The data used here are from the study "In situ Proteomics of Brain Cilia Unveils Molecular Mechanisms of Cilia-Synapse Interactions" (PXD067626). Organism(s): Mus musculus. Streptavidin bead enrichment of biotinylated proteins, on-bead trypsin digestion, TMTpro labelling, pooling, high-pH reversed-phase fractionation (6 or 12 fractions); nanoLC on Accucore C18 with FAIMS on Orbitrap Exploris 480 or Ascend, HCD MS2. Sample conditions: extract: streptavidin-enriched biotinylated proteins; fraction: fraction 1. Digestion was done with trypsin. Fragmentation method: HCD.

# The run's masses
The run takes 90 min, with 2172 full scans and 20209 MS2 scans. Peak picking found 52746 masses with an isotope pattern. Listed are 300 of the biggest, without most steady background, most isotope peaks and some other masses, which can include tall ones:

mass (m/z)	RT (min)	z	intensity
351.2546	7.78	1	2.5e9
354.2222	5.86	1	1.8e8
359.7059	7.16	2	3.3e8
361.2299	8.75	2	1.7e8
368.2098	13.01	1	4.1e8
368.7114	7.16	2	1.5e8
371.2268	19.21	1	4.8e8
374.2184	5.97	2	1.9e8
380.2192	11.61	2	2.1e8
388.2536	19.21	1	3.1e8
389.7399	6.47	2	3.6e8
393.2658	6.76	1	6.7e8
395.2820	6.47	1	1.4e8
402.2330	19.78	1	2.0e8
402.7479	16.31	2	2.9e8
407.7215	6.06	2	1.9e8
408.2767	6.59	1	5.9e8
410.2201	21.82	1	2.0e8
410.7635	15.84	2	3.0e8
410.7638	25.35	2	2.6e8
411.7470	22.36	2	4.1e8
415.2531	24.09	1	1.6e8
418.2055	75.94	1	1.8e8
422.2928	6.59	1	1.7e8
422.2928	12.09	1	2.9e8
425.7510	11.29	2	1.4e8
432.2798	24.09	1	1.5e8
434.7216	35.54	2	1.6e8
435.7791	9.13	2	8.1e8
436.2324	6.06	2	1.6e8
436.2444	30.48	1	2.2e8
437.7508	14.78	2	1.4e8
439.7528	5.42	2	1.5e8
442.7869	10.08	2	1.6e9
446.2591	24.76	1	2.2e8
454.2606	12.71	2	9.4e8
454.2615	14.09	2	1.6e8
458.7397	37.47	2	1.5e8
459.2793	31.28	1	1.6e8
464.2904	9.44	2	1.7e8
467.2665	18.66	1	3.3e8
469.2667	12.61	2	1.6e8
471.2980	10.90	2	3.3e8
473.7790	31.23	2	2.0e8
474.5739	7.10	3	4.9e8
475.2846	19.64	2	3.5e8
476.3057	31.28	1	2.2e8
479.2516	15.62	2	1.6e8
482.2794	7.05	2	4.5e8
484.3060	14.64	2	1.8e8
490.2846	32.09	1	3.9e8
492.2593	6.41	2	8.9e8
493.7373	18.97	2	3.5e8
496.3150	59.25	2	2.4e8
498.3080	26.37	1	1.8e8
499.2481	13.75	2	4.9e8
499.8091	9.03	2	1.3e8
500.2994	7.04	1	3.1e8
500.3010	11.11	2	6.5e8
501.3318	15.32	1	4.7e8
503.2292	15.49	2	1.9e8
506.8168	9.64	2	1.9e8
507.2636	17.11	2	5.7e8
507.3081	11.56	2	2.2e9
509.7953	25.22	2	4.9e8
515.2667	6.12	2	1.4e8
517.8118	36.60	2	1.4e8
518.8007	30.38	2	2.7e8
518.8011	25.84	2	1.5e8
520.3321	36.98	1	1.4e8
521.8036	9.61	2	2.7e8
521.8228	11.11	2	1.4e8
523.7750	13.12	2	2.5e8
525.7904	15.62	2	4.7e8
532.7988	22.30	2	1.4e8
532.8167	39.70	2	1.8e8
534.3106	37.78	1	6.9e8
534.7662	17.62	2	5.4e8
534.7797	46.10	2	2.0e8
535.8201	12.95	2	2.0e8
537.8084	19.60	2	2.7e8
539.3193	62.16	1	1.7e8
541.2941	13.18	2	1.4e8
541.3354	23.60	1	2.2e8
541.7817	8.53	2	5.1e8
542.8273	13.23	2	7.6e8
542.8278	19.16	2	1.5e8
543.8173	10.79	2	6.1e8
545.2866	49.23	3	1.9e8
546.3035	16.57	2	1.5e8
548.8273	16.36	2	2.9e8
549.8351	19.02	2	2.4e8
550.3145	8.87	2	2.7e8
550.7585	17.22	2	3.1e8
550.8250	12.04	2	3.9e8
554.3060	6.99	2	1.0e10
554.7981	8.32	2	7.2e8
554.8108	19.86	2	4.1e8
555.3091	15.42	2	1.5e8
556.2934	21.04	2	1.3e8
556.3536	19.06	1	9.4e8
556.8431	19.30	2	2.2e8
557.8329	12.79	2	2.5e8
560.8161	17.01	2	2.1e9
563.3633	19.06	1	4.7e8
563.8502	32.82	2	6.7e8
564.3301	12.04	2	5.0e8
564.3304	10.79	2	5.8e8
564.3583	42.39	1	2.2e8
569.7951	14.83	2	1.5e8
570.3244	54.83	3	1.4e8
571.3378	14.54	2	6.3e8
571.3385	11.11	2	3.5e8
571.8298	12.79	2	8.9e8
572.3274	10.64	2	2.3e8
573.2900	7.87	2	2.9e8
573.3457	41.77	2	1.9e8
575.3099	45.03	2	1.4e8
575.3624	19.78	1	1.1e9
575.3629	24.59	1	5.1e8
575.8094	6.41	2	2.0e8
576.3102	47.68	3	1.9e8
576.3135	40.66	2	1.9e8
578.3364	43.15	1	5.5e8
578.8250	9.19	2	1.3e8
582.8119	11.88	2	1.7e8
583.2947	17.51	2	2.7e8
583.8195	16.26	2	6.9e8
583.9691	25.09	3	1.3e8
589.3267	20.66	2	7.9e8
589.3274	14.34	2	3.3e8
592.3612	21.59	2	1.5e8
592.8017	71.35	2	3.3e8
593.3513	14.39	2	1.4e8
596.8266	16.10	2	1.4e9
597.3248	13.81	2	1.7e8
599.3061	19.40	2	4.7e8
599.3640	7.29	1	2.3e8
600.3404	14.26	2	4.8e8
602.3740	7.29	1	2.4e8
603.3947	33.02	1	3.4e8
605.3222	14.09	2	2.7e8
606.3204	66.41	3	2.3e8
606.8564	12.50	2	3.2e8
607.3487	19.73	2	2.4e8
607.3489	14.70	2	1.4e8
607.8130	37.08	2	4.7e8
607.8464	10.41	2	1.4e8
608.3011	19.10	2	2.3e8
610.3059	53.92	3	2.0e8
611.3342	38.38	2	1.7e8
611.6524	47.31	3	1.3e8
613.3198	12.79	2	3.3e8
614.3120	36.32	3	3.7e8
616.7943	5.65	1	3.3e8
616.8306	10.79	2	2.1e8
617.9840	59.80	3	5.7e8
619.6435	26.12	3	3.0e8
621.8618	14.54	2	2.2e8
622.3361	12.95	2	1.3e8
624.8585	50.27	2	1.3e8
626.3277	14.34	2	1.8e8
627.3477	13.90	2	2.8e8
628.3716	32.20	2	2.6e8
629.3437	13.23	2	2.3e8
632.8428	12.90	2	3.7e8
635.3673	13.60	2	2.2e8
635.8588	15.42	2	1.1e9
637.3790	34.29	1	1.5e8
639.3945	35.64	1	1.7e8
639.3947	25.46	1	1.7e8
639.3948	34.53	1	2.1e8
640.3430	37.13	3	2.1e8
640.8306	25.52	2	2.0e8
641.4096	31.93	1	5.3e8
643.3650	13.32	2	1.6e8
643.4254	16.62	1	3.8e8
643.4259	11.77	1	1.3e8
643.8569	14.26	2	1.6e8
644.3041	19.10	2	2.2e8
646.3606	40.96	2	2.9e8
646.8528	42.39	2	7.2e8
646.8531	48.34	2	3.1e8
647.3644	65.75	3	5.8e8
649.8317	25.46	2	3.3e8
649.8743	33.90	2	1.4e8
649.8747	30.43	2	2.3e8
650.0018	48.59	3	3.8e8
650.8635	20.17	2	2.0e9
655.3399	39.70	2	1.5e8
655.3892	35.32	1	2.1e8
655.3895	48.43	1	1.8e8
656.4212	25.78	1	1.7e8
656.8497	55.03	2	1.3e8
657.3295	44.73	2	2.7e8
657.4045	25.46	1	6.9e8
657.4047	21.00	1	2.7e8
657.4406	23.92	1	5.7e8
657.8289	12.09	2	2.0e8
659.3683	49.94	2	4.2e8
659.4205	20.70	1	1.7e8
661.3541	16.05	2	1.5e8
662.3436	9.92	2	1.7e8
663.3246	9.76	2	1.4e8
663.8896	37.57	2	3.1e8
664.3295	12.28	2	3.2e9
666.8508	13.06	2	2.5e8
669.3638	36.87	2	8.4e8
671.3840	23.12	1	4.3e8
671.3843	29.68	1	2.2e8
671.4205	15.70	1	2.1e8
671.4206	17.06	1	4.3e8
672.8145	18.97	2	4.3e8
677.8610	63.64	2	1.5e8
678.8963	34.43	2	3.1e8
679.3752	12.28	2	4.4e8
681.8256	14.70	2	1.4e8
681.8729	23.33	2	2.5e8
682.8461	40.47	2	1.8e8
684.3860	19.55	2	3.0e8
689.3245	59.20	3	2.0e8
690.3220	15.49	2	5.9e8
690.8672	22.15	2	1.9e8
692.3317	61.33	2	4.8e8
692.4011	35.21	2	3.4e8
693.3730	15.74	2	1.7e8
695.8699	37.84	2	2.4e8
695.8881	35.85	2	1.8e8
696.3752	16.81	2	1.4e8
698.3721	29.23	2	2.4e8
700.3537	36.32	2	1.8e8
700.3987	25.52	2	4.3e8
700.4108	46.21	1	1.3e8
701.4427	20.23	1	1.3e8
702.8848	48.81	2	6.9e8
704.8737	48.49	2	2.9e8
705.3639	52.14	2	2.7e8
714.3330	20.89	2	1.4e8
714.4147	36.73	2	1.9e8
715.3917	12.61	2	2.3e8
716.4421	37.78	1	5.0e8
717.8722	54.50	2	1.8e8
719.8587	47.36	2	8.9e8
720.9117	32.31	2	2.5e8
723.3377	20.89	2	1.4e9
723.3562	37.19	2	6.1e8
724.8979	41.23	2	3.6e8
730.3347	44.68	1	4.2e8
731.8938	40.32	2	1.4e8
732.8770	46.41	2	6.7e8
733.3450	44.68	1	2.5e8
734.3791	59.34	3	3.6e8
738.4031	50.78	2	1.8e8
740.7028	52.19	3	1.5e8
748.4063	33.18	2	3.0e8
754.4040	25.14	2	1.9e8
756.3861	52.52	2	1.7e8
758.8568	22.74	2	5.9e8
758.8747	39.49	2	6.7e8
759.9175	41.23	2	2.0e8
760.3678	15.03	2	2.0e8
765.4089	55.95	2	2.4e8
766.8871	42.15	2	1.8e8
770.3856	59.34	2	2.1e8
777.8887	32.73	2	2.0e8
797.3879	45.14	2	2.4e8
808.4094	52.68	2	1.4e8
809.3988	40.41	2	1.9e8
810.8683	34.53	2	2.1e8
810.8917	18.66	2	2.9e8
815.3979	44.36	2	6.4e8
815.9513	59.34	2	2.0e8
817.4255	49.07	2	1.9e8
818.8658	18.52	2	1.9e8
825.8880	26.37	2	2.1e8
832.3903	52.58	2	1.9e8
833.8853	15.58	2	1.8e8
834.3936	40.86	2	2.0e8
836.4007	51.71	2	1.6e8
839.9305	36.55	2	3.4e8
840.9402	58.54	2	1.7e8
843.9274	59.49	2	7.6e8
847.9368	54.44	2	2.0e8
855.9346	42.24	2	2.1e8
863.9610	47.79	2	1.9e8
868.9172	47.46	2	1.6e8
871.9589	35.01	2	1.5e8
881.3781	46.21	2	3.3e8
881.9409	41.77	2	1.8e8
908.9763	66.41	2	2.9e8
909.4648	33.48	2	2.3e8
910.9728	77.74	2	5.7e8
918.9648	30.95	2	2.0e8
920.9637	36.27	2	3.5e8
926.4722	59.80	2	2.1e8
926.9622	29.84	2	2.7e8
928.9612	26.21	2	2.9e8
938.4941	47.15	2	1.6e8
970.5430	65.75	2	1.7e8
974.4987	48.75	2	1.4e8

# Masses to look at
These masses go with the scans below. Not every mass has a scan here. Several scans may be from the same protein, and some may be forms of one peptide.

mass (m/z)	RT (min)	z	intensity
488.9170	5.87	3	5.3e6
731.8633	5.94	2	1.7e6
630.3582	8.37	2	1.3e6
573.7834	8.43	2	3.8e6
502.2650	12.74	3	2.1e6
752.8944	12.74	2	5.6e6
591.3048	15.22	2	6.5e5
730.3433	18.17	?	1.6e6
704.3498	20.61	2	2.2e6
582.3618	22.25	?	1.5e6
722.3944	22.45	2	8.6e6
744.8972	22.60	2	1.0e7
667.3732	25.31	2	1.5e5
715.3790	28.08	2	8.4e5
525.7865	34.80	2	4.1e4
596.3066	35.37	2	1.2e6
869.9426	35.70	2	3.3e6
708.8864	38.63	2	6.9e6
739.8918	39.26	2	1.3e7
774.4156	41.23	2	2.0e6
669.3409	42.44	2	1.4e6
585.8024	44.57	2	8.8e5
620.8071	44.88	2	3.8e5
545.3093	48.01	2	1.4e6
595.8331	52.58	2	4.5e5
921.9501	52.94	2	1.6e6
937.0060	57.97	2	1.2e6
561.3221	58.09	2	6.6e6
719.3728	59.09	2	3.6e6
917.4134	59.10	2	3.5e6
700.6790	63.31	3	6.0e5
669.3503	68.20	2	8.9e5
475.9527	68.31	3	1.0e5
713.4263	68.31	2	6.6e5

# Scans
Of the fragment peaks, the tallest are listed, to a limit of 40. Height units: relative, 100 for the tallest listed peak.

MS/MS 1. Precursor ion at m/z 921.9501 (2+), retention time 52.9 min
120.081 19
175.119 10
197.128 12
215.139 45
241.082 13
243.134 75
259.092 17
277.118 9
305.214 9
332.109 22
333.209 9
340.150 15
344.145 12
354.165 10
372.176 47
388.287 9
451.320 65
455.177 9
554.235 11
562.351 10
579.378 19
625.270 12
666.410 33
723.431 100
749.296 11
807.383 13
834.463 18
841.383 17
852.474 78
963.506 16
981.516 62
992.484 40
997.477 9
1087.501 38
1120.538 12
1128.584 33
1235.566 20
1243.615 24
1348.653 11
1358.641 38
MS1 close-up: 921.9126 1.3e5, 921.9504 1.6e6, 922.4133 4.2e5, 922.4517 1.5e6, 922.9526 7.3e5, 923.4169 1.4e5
Rank 1: LEELDDFEEGSQK[TMTpro]
Estimated confidence: secure
Protein: VPS35 endosomal protein-sorting factor-like (Vps35l, Q8BWQ6)
Matched peaks: 120.081 = F immonium, 215.139 = a2+, 241.082 = int. EE-H2O, 243.134 = b2+, 259.092 = int. EE, 277.118 = int. FE, 305.214 = tag ion, 344.145 = int. LDD, 354.165 = b3-H2O+, 372.176 = b3+, 451.320 = y1+, 562.351 = y2-NH3+, 579.378 = y2+, 666.410 = y3+, 723.431 = y4+, 834.463 = y5-H2O+, 852.474 = y5+, 963.506 = y6-H2O+, 981.516 = y6+, 1128.584 = y7+, 1243.615 = y8+, 1358.641 = y9+

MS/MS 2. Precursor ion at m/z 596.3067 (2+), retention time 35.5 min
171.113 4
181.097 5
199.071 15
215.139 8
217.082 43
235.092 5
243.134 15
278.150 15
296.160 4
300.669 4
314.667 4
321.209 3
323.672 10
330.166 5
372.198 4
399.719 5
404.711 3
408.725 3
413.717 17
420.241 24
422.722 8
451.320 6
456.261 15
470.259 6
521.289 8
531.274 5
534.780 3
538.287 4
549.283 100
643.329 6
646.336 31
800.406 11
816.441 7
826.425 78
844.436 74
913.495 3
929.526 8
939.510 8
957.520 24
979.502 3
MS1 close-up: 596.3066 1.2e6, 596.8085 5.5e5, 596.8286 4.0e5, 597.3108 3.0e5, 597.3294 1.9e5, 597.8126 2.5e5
Rank 1: [TMTpro]-DEPPTLES
Estimated confidence: secure
Protein: Ryanodine receptor 3 (Ryr3, A2AGL3)
Matched peaks: 215.139 = int. TL, 217.082 = y2-H2O+, 235.092 = y2+, 243.134 = int. LE, 278.150 = int. PPT-H2O, 296.160 = int. PPT, 330.166 = y3-H2O+, 420.241 = b1+, 521.289 = a2+, 531.274 = b2-H2O+, 538.287 = int. PPTLE, 549.283 = b2+, 643.329 = y6+, 646.336 = b3+, 816.441 = a5+, 826.425 = b5-H2O+, 844.436 = b5+, 929.526 = a6+, 939.510 = b6-H2O+, 957.520 = b6+

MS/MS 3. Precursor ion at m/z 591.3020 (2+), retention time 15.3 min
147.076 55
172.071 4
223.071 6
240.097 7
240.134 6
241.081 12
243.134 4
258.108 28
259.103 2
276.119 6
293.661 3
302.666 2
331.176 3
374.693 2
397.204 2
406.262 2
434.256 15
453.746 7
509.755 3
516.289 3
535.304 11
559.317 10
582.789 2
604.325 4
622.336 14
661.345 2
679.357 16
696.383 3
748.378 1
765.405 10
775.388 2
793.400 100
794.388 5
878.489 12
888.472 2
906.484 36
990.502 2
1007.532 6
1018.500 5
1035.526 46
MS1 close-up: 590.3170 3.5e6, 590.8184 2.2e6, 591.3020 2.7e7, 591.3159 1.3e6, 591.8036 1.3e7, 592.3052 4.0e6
Rank 1: [TMTpro]-ETSGNLEQ
Estimated confidence: secure
Protein: Annexin A5 (Anxa5, P48036)
Matched peaks: 147.076 = y1+, 172.071 = int. GN, 243.134 = int. LE, 258.108 = y2-H2O+, 259.103 = int. SGN, 276.119 = y2+, 406.262 = a1+, 434.256 = b1+, 535.304 = b2+, 582.789 = prec-NH3++, 604.325 = b3-H2O+, 622.336 = b3+, 661.345 = b4-H2O+, 679.357 = b4+, 765.405 = a5+, 775.388 = b5-H2O+, 793.400 = b5+, 878.489 = a6+, 888.472 = b6-H2O+, 906.484 = b6+, 1007.532 = a7+, 1018.500 = b7-NH3+, 1035.526 = b7+

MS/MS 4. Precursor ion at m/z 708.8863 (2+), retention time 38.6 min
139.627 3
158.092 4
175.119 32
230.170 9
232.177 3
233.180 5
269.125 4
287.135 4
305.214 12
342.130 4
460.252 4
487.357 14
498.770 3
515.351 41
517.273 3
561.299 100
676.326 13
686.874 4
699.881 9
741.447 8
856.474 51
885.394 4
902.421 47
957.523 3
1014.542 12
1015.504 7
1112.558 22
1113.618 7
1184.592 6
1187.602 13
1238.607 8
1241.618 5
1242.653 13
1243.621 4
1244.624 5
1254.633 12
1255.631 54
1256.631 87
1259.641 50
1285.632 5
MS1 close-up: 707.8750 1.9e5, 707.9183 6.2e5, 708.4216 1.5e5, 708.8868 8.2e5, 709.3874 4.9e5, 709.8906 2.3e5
Rank 1: [TMTpro]-PLPEDTGVER
Estimated confidence: secure
Protein: Caytaxin (Atcay, Q8BHE3)
Matched peaks: 158.092 = y1-NH3+, 175.119 = y1+, 287.135 = y2-NH3+, 305.214 = tag ion, 342.130 = int. PED, 460.252 = y4+, 487.357 = a2+, 515.351 = b2+, 561.299 = y5+, 676.326 = y6+, 699.881 = prec-H2O++, 741.447 = b4+, 856.474 = b5+, 885.394 = y8-NH3+, 902.421 = y8+, 957.523 = b6+, 1014.542 = b7+, 1015.504 = y9+, 1113.618 = b8+, 1242.653 = b9+

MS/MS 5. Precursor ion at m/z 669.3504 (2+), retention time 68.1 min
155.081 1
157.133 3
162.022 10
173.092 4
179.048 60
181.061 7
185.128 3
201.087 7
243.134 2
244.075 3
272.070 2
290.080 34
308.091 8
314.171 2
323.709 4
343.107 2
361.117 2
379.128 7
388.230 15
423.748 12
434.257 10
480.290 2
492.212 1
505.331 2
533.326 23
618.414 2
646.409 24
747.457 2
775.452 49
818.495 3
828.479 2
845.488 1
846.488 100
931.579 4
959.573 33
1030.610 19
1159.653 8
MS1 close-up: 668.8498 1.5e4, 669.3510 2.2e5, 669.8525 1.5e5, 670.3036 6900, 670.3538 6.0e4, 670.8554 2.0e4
Rank 1: [TMTpro]-EVIEAIAEC[Carbamidomethyl]
Estimated confidence: secure
Protein: 1-phosphatidylinositol 4,5-bisphosphate phosphodiesterase beta-1 (Plcb1, Q9Z1B3)
Matched peaks: 157.133 = int. AI-CO, 173.092 = int. EA-CO, 179.048 = y1+, 185.128 = int. AI, 201.087 = int. EA, 243.134 = int. IE, 290.080 = y2-H2O+, 308.091 = y2+, 314.171 = int. IEA, 361.117 = y3-H2O+, 379.128 = y3+, 434.257 = b1+, 492.212 = y4+, 505.331 = a2+, 533.326 = b2+, 618.414 = a3+, 646.409 = b3+, 747.457 = a4+, 775.452 = b4+, 818.495 = a5+, 828.479 = b5-H2O+, 846.488 = b5+, 931.579 = a6+, 959.573 = b6+, 1030.610 = b7+, 1159.653 = b8+

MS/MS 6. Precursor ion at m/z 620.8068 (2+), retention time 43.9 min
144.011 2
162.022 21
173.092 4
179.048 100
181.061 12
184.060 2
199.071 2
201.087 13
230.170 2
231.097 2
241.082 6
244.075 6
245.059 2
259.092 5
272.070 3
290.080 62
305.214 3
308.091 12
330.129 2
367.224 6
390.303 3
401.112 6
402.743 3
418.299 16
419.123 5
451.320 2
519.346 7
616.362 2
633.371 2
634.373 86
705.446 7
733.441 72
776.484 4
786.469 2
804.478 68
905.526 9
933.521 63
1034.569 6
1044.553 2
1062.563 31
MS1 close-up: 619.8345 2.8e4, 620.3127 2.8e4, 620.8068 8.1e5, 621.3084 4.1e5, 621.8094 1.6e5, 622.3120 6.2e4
Rank 1: [TMTpro]-LTDVAEEC[Carbamidomethyl]
Estimated confidence: secure
Protein: 1-phosphatidylinositol 4,5-bisphosphate phosphodiesterase beta-1 (Plcb1, Q9Z1B3)
Matched peaks: 173.092 = int. AE-CO, 179.048 = y1+, 201.087 = int. AE, 231.097 = int. EE-CO, 241.082 = int. EE-H2O, 259.092 = int. EE, 290.080 = y2-H2O+, 305.214 = tag ion, 308.091 = y2+, 330.129 = int. AEE, 390.303 = a1+, 418.299 = b1+, 419.123 = y3-H2O+, 519.346 = b2+, 616.362 = b3-H2O+, 634.373 = b3+, 705.446 = a4+, 733.441 = b4+, 776.484 = a5+, 786.469 = b5-H2O+, 804.478 = b5+, 905.526 = a6+, 933.521 = b6+, 1034.569 = a7+, 1044.553 = b7-H2O+, 1062.563 = b7+

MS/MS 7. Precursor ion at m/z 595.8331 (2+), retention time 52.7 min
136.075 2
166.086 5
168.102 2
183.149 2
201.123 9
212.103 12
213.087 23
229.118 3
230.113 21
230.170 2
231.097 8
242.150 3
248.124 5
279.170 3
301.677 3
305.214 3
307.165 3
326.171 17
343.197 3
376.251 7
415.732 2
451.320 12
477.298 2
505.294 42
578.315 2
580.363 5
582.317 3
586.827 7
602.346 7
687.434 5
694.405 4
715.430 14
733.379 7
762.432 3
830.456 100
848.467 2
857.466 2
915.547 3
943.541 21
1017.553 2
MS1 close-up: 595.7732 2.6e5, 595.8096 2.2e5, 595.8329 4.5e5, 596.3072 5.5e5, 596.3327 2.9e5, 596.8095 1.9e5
Rank 1: [TMTpro]-AEPIDIQT
Estimated confidence: secure
Protein: Acyl-CoA:lysophosphatidylglycerol acyltransferase 1 (Lpgat1, Q91YX5)
Matched peaks: 201.123 = int. ID-CO, 229.118 = int. ID, 230.113 = y2-H2O+, 231.097 = y2-NH3+, 242.150 = int. IQ, 248.124 = y2+, 305.214 = tag ion, 326.171 = int. PID, 343.197 = y3-H2O+, 376.251 = b1+, 477.298 = a2+, 505.294 = b2+, 586.827 = prec-H2O++, 602.346 = b3+, 687.434 = a4+, 715.430 = b4+, 830.456 = b5+, 915.547 = a6+, 943.541 = b6+

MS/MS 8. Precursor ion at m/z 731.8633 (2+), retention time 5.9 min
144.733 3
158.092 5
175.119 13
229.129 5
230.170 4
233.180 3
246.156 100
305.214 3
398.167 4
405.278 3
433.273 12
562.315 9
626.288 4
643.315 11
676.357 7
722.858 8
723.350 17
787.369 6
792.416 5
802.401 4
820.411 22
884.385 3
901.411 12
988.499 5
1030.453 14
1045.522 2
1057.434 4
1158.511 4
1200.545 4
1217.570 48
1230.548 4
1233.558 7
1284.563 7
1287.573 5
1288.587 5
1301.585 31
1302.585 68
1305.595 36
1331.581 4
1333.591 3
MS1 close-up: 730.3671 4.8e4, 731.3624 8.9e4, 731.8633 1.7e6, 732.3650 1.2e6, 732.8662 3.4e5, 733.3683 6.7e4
Rank 1: [TMTpro]-QENGSPAGGDAR
Estimated confidence: secure
Protein: Acyl-CoA:lysophosphatidylglycerol acyltransferase 1 (Lpgat1, Q91YX5)
Matched peaks: 158.092 = y1-NH3+, 175.119 = y1+, 229.129 = y2-NH3+, 246.156 = y2+, 305.214 = tag ion, 398.167 = int. PAGGD, 405.278 = a1+, 433.273 = b1+, 562.315 = b2+, 626.288 = y7-NH3+, 643.315 = y7+, 676.357 = b3+, 722.858 = prec-H2O++, 723.350 = prec-NH3++, 787.369 = y9+, 792.416 = a5+, 802.401 = b5-H2O+, 820.411 = b5+, 884.385 = y10-NH3+, 901.411 = y10+, 988.499 = b7+, 1030.453 = y11+, 1045.522 = b8+, 1200.545 = b10-NH3+, 1217.570 = b10+

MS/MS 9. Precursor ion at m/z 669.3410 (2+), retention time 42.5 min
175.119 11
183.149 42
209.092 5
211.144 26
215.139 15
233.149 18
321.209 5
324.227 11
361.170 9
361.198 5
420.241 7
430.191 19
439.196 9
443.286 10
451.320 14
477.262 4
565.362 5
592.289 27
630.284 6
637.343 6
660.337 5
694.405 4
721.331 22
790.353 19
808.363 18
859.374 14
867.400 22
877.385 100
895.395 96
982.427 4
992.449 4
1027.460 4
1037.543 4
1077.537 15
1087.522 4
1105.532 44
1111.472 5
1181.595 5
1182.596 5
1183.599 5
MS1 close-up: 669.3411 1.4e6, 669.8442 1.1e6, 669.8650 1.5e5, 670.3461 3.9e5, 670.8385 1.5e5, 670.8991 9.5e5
Rank 1: [TMTpro]-DGDESSPILT
Estimated confidence: secure
Protein: Phosphatidylinositol 3-kinase catalytic subunit type 3 (Pik3c3, Q6PF93)
Matched peaks: 183.149 = int. PI-CO, 211.144 = int. PI, 215.139 = y2-H2O+, 233.149 = y2+, 324.227 = int. PIL, 420.241 = b1+, 443.286 = y4+, 477.262 = b2+, 592.289 = b3+, 660.337 = prec-H2O++, 721.331 = b4+, 790.353 = b5-H2O+, 808.363 = b5+, 867.400 = a6+, 877.385 = b6-H2O+, 895.395 = b6+, 992.449 = b7+, 1077.537 = a8+, 1087.522 = b8-H2O+, 1105.532 = b8+

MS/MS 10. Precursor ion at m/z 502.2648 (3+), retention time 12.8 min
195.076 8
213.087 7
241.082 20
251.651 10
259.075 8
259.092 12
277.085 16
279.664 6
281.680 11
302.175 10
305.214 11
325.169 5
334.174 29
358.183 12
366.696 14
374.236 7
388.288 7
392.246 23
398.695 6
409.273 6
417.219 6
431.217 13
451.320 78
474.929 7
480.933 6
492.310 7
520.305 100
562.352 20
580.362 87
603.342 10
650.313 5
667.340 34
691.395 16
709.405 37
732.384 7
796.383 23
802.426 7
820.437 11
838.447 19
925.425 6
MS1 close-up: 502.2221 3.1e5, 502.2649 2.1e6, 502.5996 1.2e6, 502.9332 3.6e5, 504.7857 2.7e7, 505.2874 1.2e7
Rank 1: [TMTpro]-SQM[Oxidation]EEEK[TMTpro]
Estimated confidence: secure
Protein: 1-phosphatidylinositol 4,5-bisphosphate phosphodiesterase beta-1 (Plcb1, Q9Z1B3)
Matched peaks: 241.082 = int. EE-H2O, 259.075 = int. M[Oxidation]E-H2O, 259.092 = int. EE, 277.085 = int. M[Oxidation]E, 281.680 = y2-H2O++, 305.214 = tag ion, 392.246 = b1+, 451.320 = y1+, 480.933 = prec-CH4SO+++, 492.310 = a2+, 520.305 = b2+, 562.352 = y2-H2O+, 580.362 = y2+, 603.342 = b3-CH4SO+, 650.313 = b3-NH3+, 667.340 = b3+, 691.395 = y3-H2O+, 709.405 = y3+, 732.384 = b4-CH4SO+, 796.383 = b4+, 820.437 = y4-H2O+, 838.447 = y4+, 925.425 = b5+

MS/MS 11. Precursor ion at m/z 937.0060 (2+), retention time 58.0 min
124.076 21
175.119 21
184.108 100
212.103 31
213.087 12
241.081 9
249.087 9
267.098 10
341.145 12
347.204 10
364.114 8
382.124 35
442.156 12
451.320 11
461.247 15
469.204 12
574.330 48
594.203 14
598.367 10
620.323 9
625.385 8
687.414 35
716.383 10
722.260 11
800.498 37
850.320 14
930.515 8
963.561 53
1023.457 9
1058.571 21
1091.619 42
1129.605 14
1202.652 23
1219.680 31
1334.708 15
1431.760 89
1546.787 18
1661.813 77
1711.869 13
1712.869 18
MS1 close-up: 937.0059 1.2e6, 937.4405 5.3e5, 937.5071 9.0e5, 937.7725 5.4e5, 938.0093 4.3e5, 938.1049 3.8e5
Rank 1: [TMTpro]-EADAIDDTLSSK[TMTpro]
Estimated confidence: probable
Protein: Disheveled-associated activator of morphogenesis 1 (Daam1, Q8BPM0)
Matched peaks: 451.320 = y1+, 620.323 = b3+, 625.385 = y3+

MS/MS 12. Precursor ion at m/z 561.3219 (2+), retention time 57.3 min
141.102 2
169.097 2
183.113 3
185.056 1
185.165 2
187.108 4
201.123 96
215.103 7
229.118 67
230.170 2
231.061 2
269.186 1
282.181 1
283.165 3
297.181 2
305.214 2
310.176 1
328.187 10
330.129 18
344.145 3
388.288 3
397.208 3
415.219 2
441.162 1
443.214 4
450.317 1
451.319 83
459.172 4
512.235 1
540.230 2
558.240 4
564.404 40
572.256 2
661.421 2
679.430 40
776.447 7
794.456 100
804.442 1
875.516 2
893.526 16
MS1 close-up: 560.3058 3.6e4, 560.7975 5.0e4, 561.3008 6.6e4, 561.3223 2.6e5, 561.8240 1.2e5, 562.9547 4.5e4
Rank 1: DLVDDLK[TMTpro]
Estimated confidence: secure
Protein: Annexin A5 (Anxa5, P48036)
Matched peaks: 187.108 = int. VD-CO, 201.123 = a2+, 215.103 = int. VD, 229.118 = b2+, 231.061 = int. DD, 305.214 = tag ion, 310.176 = b3-H2O+, 328.187 = b3+, 330.129 = int. VDD, 344.145 = int. DDL, 415.219 = a4+, 443.214 = b4+, 451.319 = y1+, 540.230 = b5-H2O+, 558.240 = b5+, 564.404 = y2+, 661.421 = y3-H2O+, 679.430 = y3+, 776.447 = y4-H2O+, 794.456 = y4+, 875.516 = y5-H2O+, 893.526 = y5+

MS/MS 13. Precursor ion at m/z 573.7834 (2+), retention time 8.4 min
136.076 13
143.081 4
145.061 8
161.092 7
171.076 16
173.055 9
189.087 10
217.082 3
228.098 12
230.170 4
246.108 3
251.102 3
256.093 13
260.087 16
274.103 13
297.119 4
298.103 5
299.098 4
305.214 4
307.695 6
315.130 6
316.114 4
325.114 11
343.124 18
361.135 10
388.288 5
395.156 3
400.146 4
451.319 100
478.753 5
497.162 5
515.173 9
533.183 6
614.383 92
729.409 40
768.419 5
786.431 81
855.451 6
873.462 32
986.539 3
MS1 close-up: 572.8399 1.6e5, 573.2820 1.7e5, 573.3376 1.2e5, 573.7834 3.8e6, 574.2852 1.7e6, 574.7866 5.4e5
Rank 1: GDTSGDYK[TMTpro]
Estimated confidence: secure
Protein: Annexin A5 (Anxa5, P48036)
Matched peaks: 136.076 = Y immonium, 145.061 = a2+, 161.092 = int. TS-CO, 171.076 = int. TS-H2O, 173.055 = b2+, 189.087 = int. TS, 217.082 = int. DT, 246.108 = a3+, 256.093 = b3-H2O+, 260.087 = int. SGD, 274.103 = b3+, 305.214 = tag ion, 343.124 = b4-H2O+, 361.135 = b4+, 400.146 = b5-H2O+, 451.319 = y1+, 478.753 = y6-H2O++, 515.173 = b6-H2O+, 533.183 = b6+, 614.383 = y2+, 729.409 = y3+, 768.419 = y4-H2O+, 786.431 = y4+, 855.451 = y5-H2O+, 873.462 = y5+

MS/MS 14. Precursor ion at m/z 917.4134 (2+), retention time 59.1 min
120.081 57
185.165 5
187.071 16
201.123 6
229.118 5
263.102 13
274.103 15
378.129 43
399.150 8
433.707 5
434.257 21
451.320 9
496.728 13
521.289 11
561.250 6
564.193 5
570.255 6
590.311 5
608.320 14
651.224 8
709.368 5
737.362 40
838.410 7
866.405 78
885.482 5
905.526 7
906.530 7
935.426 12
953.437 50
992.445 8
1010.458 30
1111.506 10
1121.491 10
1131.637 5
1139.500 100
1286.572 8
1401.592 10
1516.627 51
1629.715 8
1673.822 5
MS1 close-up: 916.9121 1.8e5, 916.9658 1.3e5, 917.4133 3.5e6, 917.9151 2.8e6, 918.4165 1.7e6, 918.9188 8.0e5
Rank 1: [TMTpro]-ESSEESGEFDDLVS
Estimated confidence: secure
Protein: Disheveled-associated activator of morphogenesis 1 (Daam1, Q8BPM0)
Matched peaks: 120.081 = F immonium, 187.071 = int. GE, 201.123 = int. DL-CO, 229.118 = int. DL, 263.102 = int. FD, 274.103 = int. ESG, 378.129 = int. FDD, 434.257 = b1+, 521.289 = b2+, 590.311 = b3-H2O+, 608.320 = b3+, 709.368 = a4+, 737.362 = b4+, 838.410 = a5+, 866.405 = b5+, 935.426 = b6-H2O+, 953.437 = b6+, 992.445 = b7-H2O+, 1010.458 = b7+, 1111.506 = a8+, 1121.491 = b8-H2O+, 1139.500 = b8+, 1286.572 = b9+, 1401.592 = b10+, 1516.627 = b11+, 1629.715 = b12+

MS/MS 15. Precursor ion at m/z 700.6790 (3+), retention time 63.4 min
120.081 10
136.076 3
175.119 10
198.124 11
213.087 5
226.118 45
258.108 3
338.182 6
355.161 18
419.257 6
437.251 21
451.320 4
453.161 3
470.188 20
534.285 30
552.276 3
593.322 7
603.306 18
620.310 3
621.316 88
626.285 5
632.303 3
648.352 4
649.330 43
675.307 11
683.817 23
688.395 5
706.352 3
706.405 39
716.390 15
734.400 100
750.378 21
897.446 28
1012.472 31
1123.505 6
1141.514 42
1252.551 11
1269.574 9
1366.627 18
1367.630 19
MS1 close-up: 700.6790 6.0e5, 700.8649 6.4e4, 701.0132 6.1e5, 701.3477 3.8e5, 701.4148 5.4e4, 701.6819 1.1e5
Rank 1: [TMTpro]-NDSIPQEDFTPDVYR
Estimated confidence: secure
Protein: 1-phosphatidylinositol 4,5-bisphosphate phosphodiesterase beta-1 (Plcb1, Q9Z1B3)
Matched peaks: 120.081 = F immonium, 136.076 = Y immonium, 175.119 = y1+, 198.124 = int. PQ-CO, 213.087 = int. PD, 226.118 = int. PQ, 258.108 = int. QE, 338.182 = y2+, 355.161 = int. PQE, 419.257 = b1+, 437.251 = y3+, 470.188 = int. PQED, 534.285 = b2+, 552.276 = y4+, 593.322 = a3+, 603.306 = b3-H2O+, 621.316 = b3+, 626.285 = y10-H2O++, 632.303 = y5-NH3+, 649.330 = y5+, 675.307 = y11-NH3++, 683.817 = y11++, 706.405 = a4+, 716.390 = b4-H2O+, 734.400 = b4+, 750.378 = y6+, 897.446 = y7+, 1012.472 = y8+, 1123.505 = y9-H2O+, 1141.514 = y9+, 1252.551 = y10-NH3+, 1269.574 = y10+, 1366.627 = y11+, 1367.630 = y11+ isotope

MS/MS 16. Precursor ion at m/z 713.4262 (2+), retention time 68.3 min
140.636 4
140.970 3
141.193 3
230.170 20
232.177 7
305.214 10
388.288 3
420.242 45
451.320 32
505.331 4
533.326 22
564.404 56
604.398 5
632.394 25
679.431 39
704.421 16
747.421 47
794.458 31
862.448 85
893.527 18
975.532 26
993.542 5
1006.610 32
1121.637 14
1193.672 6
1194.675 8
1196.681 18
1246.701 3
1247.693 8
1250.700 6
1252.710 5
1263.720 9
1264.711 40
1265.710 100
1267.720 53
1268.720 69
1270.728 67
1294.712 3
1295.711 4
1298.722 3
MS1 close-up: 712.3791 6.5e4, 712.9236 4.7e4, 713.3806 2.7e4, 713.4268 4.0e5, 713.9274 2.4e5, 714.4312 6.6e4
Compared with scan 12, the neutral mass is about 304.21 Da heavier. Recurring here: scan 12's y1+, y2+, y3+, y4+ and y5+. Moved by the same mass: that scan's b2+ to 533.326, b3+ to 632.394, b4+ to 747.421, b5+ to 862.448.
Rank 1: [TMTpro]-DLVDDLK[TMTpro]
Estimated confidence: secure
Protein: Annexin A5 (Anxa5, P48036)
Matched peaks: 305.214 = tag ion, 420.242 = b1+, 451.320 = y1+, 505.331 = a2+, 533.326 = b2+, 564.404 = y2+, 604.398 = a3+, 632.394 = b3+, 679.431 = y3+, 704.421 = prec-H2O++, 747.421 = b4+, 794.458 = y4+, 862.448 = b5+, 893.527 = y5+, 975.532 = b6+, 1006.610 = y6+

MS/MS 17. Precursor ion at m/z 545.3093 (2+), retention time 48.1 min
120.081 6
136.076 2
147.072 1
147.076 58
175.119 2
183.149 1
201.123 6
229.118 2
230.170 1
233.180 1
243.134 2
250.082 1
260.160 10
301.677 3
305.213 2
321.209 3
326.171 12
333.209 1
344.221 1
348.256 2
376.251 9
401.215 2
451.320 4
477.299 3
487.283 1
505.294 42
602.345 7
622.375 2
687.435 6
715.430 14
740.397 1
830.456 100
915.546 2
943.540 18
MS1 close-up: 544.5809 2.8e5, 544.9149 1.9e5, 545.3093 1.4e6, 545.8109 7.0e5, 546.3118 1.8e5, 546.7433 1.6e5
Against scan 7, the neutral mass is about 101.05 Da lighter. Recurring here: scan 7's b1+, b2+, b3+, b4+, b5+ and b6+. Moved by the same mass: scan 7's y2+ to 147.076 (y1+ here).
Rank 1: [TMTpro]-AEPIDIQ
Estimated confidence: secure
Protein: Acyl-CoA:lysophosphatidylglycerol acyltransferase 1 (Lpgat1, Q91YX5)
Matched peaks: 147.076 = y1+, 201.123 = int. ID-CO, 229.118 = int. ID, 243.134 = y2-NH3+, 260.160 = y2+, 305.213 = tag ion, 326.171 = int. PID, 348.256 = a1+, 376.251 = b1+, 477.299 = a2+, 487.283 = b2-H2O+, 505.294 = b2+, 602.345 = b3+, 687.435 = a4+, 715.430 = b4+, 830.456 = b5+, 915.546 = a6+, 943.540 = b6+

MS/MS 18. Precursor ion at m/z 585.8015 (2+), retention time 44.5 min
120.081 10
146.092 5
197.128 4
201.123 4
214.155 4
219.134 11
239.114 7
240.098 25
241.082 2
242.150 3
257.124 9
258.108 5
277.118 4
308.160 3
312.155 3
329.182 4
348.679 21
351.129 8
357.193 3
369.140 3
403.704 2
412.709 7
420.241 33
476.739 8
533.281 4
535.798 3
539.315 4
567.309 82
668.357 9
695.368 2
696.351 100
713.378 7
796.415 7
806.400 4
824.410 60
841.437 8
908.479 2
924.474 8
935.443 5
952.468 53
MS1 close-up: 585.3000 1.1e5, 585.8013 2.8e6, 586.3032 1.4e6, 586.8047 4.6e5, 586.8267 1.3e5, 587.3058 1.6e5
Rank 1: [TMTpro]-DFEQQLS
Estimated confidence: secure
Protein: VPS35 endosomal protein-sorting factor-like (Vps35l, Q8BWQ6)
Matched peaks: 120.081 = F immonium, 201.123 = y2-H2O+, 214.155 = int. QL-CO, 219.134 = y2+, 240.098 = int. EQ-H2O, 242.150 = int. QL, 257.124 = int. QQ, 258.108 = int. EQ, 277.118 = int. FE, 329.182 = y3-H2O+, 420.241 = b1+, 539.315 = a2+, 567.309 = b2+, 668.357 = a3+, 696.351 = b3+, 796.415 = a4+, 806.400 = b4-H2O+, 824.410 = b4+, 924.474 = a5+, 935.443 = b5-NH3+, 952.468 = b5+

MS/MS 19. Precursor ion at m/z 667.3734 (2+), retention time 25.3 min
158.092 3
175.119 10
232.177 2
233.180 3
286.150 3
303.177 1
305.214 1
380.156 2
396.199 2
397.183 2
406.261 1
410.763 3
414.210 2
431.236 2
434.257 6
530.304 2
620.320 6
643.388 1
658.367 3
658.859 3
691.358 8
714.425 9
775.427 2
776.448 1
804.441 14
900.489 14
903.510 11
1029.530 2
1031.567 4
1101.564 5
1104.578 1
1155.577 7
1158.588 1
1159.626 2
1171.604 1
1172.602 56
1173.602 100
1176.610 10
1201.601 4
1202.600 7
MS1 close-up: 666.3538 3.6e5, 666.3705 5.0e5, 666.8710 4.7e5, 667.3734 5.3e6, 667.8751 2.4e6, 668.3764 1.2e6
Rank 1: [TMTpro]-EGEALVQQR
Estimated confidence: secure
Protein: Ryanodine receptor 3 (Ryr3, A2AGL3)
Matched peaks: 158.092 = y1-NH3+, 175.119 = y1+, 286.150 = y2-NH3+, 303.177 = y2+, 305.214 = tag ion, 406.261 = a1+, 414.210 = y3-NH3+, 431.236 = y3+, 434.257 = b1+, 530.304 = y4+, 620.320 = b3+, 643.388 = y5+, 658.367 = prec-H2O++, 658.859 = prec-NH3++, 691.358 = b4+, 714.425 = y6+, 776.448 = a5+, 804.441 = b5+, 900.489 = y8+, 903.510 = b6+, 1031.567 = b7+, 1159.626 = b8+

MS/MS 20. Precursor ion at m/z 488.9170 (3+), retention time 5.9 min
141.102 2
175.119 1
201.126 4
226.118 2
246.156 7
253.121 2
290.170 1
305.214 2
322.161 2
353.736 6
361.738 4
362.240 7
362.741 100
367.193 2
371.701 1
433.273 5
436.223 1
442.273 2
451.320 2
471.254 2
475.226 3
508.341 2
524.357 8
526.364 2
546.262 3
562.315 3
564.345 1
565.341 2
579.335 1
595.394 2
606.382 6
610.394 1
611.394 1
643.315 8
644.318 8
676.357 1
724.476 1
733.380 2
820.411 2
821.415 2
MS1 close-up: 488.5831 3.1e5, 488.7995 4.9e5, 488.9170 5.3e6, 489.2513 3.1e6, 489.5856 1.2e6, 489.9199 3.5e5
Rank 1: [TMTpro]-QENGSPAGGDAR isolated at M+2
Estimated confidence: probable
Protein: Acyl-CoA:lysophosphatidylglycerol acyltransferase 1 (Lpgat1, Q91YX5)
Matched peaks: 175.119 = y1+, 246.156 = y2+, 305.214 = tag ion, 322.161 = y7++, 433.273 = b1+, 475.226 = y5+, 546.262 = y6+, 562.315 = b2+, 643.315 = y7+, 644.318 = y7+ isotope, 676.357 = b3+, 733.380 = b4+, 820.411 = b5+, 821.415 = b5+ isotope

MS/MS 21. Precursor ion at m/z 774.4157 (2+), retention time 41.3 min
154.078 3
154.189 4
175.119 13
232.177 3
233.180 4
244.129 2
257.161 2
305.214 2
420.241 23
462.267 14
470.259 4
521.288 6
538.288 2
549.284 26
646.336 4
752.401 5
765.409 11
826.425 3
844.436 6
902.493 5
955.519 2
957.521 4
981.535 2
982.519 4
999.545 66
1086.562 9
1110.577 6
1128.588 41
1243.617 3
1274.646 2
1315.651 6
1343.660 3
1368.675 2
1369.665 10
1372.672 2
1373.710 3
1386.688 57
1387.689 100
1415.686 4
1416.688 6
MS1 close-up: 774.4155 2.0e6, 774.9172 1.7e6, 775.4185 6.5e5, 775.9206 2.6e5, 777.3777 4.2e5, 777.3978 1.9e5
Compared with scan 2, the neutral mass is about 356.22 Da heavier. Recurring here: that scan's b1+, b2+, b3+, b5+ and b6+. Shifted by that mass: scan 2's y6+ to 999.545 (y9+ here).
Rank 1: [TMTpro]-DEPPTLESTVR
Estimated confidence: secure
Protein: Ryanodine receptor 3 (Ryr3, A2AGL3)
Matched peaks: 175.119 = y1+, 257.161 = y2-NH3+, 305.214 = tag ion, 420.241 = b1+, 462.267 = y4+, 521.288 = a2+, 538.288 = int. PPTLE, 549.284 = b2+, 646.336 = b3+, 765.409 = prec-H2O++, 826.425 = b5-H2O+, 844.436 = b5+, 902.493 = y8+, 957.521 = b6+, 981.535 = y9-H2O+, 982.519 = y9-NH3+, 999.545 = y9+, 1086.562 = b7+, 1110.577 = y10-H2O+, 1128.588 = y10+, 1274.646 = b9+, 1373.710 = b10+

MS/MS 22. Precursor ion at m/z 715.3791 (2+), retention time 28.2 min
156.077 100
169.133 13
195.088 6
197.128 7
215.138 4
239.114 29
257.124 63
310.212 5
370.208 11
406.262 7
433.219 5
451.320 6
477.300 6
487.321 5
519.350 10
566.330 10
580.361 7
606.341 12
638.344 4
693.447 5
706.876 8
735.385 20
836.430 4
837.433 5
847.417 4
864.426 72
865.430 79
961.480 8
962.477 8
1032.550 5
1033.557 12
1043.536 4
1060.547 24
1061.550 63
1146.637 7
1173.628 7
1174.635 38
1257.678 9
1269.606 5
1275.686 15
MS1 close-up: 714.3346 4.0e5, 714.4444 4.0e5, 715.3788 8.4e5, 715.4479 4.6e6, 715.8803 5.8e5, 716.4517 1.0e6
Rank 1: [TMTpro]-TAEEEPVITH
Estimated confidence: secure
Protein: 1-phosphatidylinositol 4,5-bisphosphate phosphodiesterase beta-1 (Plcb1, Q9Z1B3)
Matched peaks: 156.077 = y1+, 169.133 = int. PV-CO, 197.128 = int. PV, 215.138 = int. IT, 239.114 = y2-H2O+, 257.124 = y2+, 310.212 = int. PVI, 370.208 = y3+, 406.262 = b1+, 477.300 = b2+, 566.330 = y5+, 606.341 = b3+, 735.385 = b4+, 836.430 = a5+, 864.426 = b5+, 865.430 = b5+ isotope, 961.480 = b6+, 962.477 = b6+ isotope, 1032.550 = a7+, 1060.547 = b7+, 1173.628 = b8+

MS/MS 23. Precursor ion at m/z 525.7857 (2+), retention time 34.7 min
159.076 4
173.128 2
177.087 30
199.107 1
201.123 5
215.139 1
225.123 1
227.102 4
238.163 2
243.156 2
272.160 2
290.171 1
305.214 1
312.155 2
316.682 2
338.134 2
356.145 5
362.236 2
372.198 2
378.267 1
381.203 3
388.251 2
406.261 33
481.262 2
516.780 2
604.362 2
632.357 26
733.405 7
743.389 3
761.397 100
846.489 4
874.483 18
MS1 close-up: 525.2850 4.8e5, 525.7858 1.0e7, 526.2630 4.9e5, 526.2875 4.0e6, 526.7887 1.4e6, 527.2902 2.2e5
Rank 1: [TMTpro]-TPEELSA
Estimated confidence: probable
Protein: Annexin A5 (Anxa5, P48036)
Matched peaks: 159.076 = y2-H2O+, 173.128 = int. LS-CO, 177.087 = y2+, 199.107 = int. PE-CO, 201.123 = int. LS, 227.102 = int. PE, 272.160 = y3-H2O+, 290.171 = y3+, 305.214 = tag ion, 338.134 = int. PEE-H2O, 356.145 = int. PEE, 378.267 = a1+, 406.261 = b1+, 516.780 = prec-H2O++, 604.362 = a3+, 632.357 = b3+, 733.405 = a4+, 743.389 = b4-H2O+, 761.397 = b4+, 846.489 = a5+, 874.483 = b5+

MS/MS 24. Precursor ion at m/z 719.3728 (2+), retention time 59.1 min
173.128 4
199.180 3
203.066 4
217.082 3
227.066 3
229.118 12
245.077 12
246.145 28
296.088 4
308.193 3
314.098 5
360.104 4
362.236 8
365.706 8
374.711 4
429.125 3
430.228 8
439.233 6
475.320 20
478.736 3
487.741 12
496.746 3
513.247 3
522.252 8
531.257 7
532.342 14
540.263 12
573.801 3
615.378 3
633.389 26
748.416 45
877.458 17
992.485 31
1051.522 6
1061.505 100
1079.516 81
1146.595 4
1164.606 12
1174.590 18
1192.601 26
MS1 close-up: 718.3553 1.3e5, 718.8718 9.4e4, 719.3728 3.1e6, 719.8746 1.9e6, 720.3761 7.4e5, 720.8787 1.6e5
Rank 1: [TMTpro]-GLGTDEDSILN
Estimated confidence: secure
Protein: Annexin A5 (Anxa5, P48036)
Matched peaks: 203.066 = int. DS, 217.082 = int. TD, 227.066 = int. DE-H2O, 229.118 = y2-NH3+, 245.077 = int. DE, 246.145 = y2+, 360.104 = int. DED, 362.236 = b1+, 475.320 = b2+, 532.342 = b3+, 615.378 = b4-H2O+, 633.389 = b4+, 748.416 = b5+, 877.458 = b6+, 992.485 = b7+, 1051.522 = a8+, 1061.505 = b8-H2O+, 1079.516 = b8+, 1164.606 = a9+, 1174.590 = b9-H2O+, 1192.601 = b9+

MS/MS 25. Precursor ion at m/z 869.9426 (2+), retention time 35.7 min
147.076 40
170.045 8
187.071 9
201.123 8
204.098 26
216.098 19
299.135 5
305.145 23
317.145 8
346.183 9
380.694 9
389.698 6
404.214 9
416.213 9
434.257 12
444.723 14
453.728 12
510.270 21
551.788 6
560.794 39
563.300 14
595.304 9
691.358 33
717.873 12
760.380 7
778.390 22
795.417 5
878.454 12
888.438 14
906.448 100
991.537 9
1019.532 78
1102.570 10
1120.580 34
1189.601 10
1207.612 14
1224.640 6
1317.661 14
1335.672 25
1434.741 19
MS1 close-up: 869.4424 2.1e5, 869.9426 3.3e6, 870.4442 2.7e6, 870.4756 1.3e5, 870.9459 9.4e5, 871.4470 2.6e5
Rank 1: [TMTpro]-EEQSQITSQVTGQ
Estimated confidence: secure
Protein: AP-2 complex subunit mu (Ap2m1, P84091)
Matched peaks: 147.076 = y1+, 187.071 = y2-NH3+, 201.123 = int. VT, 204.098 = y2+, 216.098 = int. QS, 299.135 = int. TSQ-H2O, 305.145 = y3+, 317.145 = int. TSQ, 404.214 = y4+, 416.213 = int. TSQV, 434.257 = b1+, 563.300 = b2+, 691.358 = b3+, 760.380 = b4-H2O+, 778.390 = b4+, 878.454 = a5+, 888.438 = b5-H2O+, 906.448 = b5+, 991.537 = a6+, 1019.532 = b6+, 1102.570 = b7-H2O+, 1120.580 = b7+, 1189.601 = b8-H2O+, 1207.612 = b8+, 1317.661 = b9-H2O+, 1335.672 = b9+, 1434.741 = b10+

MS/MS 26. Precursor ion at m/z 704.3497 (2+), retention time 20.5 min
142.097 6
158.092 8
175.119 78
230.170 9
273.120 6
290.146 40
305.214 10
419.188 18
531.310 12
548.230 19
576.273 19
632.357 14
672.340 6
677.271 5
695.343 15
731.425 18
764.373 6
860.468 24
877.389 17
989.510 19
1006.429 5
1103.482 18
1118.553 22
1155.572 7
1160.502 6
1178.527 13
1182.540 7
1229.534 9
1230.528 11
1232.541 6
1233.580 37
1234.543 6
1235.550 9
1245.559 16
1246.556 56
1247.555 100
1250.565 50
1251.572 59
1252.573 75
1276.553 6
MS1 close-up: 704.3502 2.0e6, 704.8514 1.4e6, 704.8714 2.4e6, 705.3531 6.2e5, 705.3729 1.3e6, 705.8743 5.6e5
Rank 1: [TMTpro]-PETVEEEDR
Estimated confidence: secure
Protein: Caytaxin (Atcay, Q8BHE3)
Matched peaks: 158.092 = y1-NH3+, 175.119 = y1+, 273.120 = y2-NH3+, 290.146 = y2+, 305.214 = tag ion, 419.188 = y3+, 531.310 = b2+, 548.230 = y4+, 632.357 = b3+, 677.271 = y5+, 695.343 = prec-H2O++, 731.425 = b4+, 860.468 = b5+, 877.389 = y7+, 989.510 = b6+, 1006.429 = y8+, 1118.553 = b7+, 1233.580 = b8+

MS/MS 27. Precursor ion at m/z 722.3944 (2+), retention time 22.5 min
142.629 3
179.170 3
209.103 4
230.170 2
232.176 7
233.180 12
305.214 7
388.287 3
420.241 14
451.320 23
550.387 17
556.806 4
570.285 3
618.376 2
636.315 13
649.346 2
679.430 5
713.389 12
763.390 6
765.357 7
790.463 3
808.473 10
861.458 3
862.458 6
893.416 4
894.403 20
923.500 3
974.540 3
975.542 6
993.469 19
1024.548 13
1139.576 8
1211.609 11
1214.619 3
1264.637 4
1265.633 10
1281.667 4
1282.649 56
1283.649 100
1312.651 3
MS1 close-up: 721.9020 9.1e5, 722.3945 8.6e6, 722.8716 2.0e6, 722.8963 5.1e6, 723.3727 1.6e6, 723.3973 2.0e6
Rank 1: [TMTpro]-DTDEEVK[TMTpro]
Estimated confidence: secure
Protein: Ryanodine receptor 3 (Ryr3, A2AGL3) (or a close relative)
Matched peaks: 305.214 = tag ion, 420.241 = b1+, 451.320 = y1+, 550.387 = y2+, 636.315 = b3+, 679.430 = y3+, 713.389 = prec-H2O++, 765.357 = b4+, 790.463 = y4-H2O+, 808.473 = y4+, 894.403 = b5+, 923.500 = y5+, 993.469 = b6+, 1024.548 = y6+

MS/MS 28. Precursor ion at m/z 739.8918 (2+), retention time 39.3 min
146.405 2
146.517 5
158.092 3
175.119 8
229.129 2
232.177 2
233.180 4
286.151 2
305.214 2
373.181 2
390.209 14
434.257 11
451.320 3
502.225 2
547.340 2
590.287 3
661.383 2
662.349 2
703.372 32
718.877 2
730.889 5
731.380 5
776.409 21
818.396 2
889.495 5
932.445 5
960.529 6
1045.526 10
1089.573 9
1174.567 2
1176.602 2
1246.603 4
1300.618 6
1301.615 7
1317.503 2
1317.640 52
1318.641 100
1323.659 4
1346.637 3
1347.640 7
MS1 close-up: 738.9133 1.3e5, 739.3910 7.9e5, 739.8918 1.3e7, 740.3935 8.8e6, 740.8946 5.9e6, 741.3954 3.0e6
Rank 1: [TMTpro]-EINDLAESGAR
Estimated confidence: secure
Protein: Ryanodine receptor 3 (Ryr3, A2AGL3)
Matched peaks: 158.092 = y1-NH3+, 175.119 = y1+, 229.129 = y2-NH3+, 286.151 = y3-NH3+, 305.214 = tag ion, 373.181 = y4-NH3+, 390.209 = y4+, 434.257 = b1+, 502.225 = y5-NH3+, 547.340 = b2+, 590.287 = y6+, 661.383 = b3+, 703.372 = y7+, 730.889 = prec-H2O++, 731.380 = prec-NH3++, 776.409 = b4+, 818.396 = y8+, 889.495 = b5+, 932.445 = y9+, 960.529 = b6+, 1045.526 = y10+, 1089.573 = b7+, 1176.602 = b8+

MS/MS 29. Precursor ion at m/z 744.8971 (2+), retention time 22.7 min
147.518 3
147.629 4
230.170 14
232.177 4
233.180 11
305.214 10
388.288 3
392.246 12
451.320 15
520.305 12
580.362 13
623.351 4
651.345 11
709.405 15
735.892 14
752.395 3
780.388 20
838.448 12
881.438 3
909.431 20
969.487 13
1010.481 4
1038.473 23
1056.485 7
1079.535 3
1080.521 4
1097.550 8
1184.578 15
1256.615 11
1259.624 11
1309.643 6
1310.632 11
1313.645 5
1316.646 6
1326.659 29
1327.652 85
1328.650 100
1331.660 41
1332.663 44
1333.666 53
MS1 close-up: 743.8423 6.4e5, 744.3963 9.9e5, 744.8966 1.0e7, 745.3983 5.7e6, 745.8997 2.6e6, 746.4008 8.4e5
Compared with scan 10, this peptide measures about 15.99 Da lighter. The peaks in common include scan 10's b1+, b2+, y1+, y2+, y3+ and y4+. Shifted by that mass: scan 10's b3+ to 651.345, b4+ to 780.388, b5+ to 909.431.
Rank 1: [TMTpro]-SQMEEEK[TMTpro]
Estimated confidence: secure
Protein: 1-phosphatidylinositol 4,5-bisphosphate phosphodiesterase beta-1 (Plcb1, Q9Z1B3)
Matched peaks: 305.214 = tag ion, 392.246 = b1+, 451.320 = y1+, 520.305 = b2+, 580.362 = y2+, 623.351 = a3+, 651.345 = b3+, 709.405 = y3+, 735.892 = prec-H2O++, 752.395 = a4+, 780.388 = b4+, 838.448 = y4+, 881.438 = a5+, 909.431 = b5+, 969.487 = y5+, 1010.481 = a6+, 1038.473 = b6+, 1079.535 = y6-H2O+, 1080.521 = y6-NH3+, 1097.550 = y6+

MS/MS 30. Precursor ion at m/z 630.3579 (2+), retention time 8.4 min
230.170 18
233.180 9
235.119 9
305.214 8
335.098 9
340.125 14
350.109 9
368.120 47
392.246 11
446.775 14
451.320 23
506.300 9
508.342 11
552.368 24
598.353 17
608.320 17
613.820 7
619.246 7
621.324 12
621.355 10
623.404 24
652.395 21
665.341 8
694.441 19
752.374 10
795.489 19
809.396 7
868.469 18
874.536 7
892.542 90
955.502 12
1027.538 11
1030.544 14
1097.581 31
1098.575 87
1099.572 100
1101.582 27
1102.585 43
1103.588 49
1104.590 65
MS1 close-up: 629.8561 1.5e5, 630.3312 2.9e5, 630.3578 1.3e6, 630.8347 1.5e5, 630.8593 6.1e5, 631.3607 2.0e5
Rank 1: [TMTpro]-SSEGSGK[TMTpro]
Estimated confidence: probable
Protein: 1-phosphatidylinositol 4,5-bisphosphate phosphodiesterase beta-1 (Plcb1, Q9Z1B3)
Matched peaks: 305.214 = tag ion, 392.246 = b1+, 451.320 = y1+, 508.342 = y2+, 608.320 = b3+, 621.355 = prec-H2O++, 652.395 = y4+, 665.341 = b4+, 752.374 = b5+, 809.396 = b6+, 868.469 = y6+

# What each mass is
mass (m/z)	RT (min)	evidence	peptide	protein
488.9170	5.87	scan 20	[TMTpro]-QENGSPAGGDAR isolated at M+2	Lpgat1
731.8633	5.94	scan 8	[TMTpro]-QENGSPAGGDAR	Lpgat1
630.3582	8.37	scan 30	[TMTpro]-SSEGSGK[TMTpro]	Plcb1
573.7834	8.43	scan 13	GDTSGDYK[TMTpro]	Anxa5
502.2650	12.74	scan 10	[TMTpro]-SQM[Oxidation]EEEK[TMTpro]	Plcb1
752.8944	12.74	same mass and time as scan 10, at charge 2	[TMTpro]-SQM[Oxidation]EEEK[TMTpro]	Plcb1
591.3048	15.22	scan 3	[TMTpro]-ETSGNLEQ	Anxa5
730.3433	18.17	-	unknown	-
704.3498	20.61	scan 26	[TMTpro]-PETVEEEDR	Atcay
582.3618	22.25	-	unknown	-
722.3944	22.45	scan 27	[TMTpro]-DTDEEVK[TMTpro]	Ryr3 (or a close relative)
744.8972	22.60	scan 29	[TMTpro]-SQMEEEK[TMTpro]	Plcb1
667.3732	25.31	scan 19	[TMTpro]-EGEALVQQR	Ryr3
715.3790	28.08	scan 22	[TMTpro]-TAEEEPVITH	Plcb1
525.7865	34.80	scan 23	[TMTpro]-TPEELSA	Anxa5
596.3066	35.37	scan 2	[TMTpro]-DEPPTLES	Ryr3
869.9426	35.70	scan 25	[TMTpro]-EEQSQITSQVTGQ	Ap2m1
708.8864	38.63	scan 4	[TMTpro]-PLPEDTGVER	Atcay
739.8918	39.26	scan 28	[TMTpro]-EINDLAESGAR	Ryr3
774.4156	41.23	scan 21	[TMTpro]-DEPPTLESTVR	Ryr3
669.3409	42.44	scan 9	[TMTpro]-DGDESSPILT	Pik3c3
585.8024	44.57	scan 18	[TMTpro]-DFEQQLS	Vps35l
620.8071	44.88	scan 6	[TMTpro]-LTDVAEEC[Carbamidomethyl]	Plcb1
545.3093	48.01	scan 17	[TMTpro]-AEPIDIQ	Lpgat1
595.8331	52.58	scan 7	[TMTpro]-AEPIDIQT	Lpgat1
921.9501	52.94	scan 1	LEELDDFEEGSQK[TMTpro]	Vps35l
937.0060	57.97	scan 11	[TMTpro]-EADAIDDTLSSK[TMTpro]	Daam1
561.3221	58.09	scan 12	DLVDDLK[TMTpro]	Anxa5
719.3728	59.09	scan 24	[TMTpro]-GLGTDEDSILN	Anxa5
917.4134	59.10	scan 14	[TMTpro]-ESSEESGEFDDLVS	Daam1
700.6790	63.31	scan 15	[TMTpro]-NDSIPQEDFTPDVYR	Plcb1
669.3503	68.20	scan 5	[TMTpro]-EVIEAIAEC[Carbamidomethyl]	Plcb1
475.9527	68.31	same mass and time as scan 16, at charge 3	[TMTpro]-DLVDDLK[TMTpro]	Anxa5
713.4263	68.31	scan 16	[TMTpro]-DLVDDLK[TMTpro]	Anxa5

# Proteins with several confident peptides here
- Scans 1 and 18: 2 peptides of VPS35 endosomal protein-sorting factor-like (Vps35l, Q8BWQ6). These scans cover residues 162-174 and 649-655 of its 963 residues.
- Scans 2, 19, 21, 27 and 28: 5 peptides of Ryanodine receptor 3 (Ryr3, A2AGL3). These scans cover residues 2689-2697, 3111-3121, 3394-3400 and 4303-4313 of its 4863 residues. 1 of the peptides could also come from a close relative.
- Scans 3, 12, 13, 16, 23 and 24: 5 peptides of Annexin A5 (Anxa5, P48036). These scans cover residues 28-38, 62-68, 116-122, 226-233 and 300-307 of its 319 residues.
- Scans 4 and 26: 2 peptides of Caytaxin (Atcay, Q8BHE3). These scans cover residues 27-36 and 351-359 of its 372 residues.
- Scans 5, 6, 10, 15, 22, 29 and 30: 6 peptides of 1-phosphatidylinositol 4,5-bisphosphate phosphodiesterase beta-1 (Plcb1, Q9Z1B3). These scans cover residues 199-213, 369-378, 390-398, 473-479, 1042-1049 and 1089-1095 of its 1216 residues.
- Scans 7, 8, 17 and 20: 3 peptides of Acyl-CoA:lysophosphatidylglycerol acyltransferase 1 (Lpgat1, Q91YX5). These scans cover residues 229-240 and 262-269 of its 370 residues.
- Scans 11 and 14: 2 peptides of Disheveled-associated activator of morphogenesis 1 (Daam1, Q8BPM0). These scans cover residues 667-678 and 1024-1037 of its 1077 residues.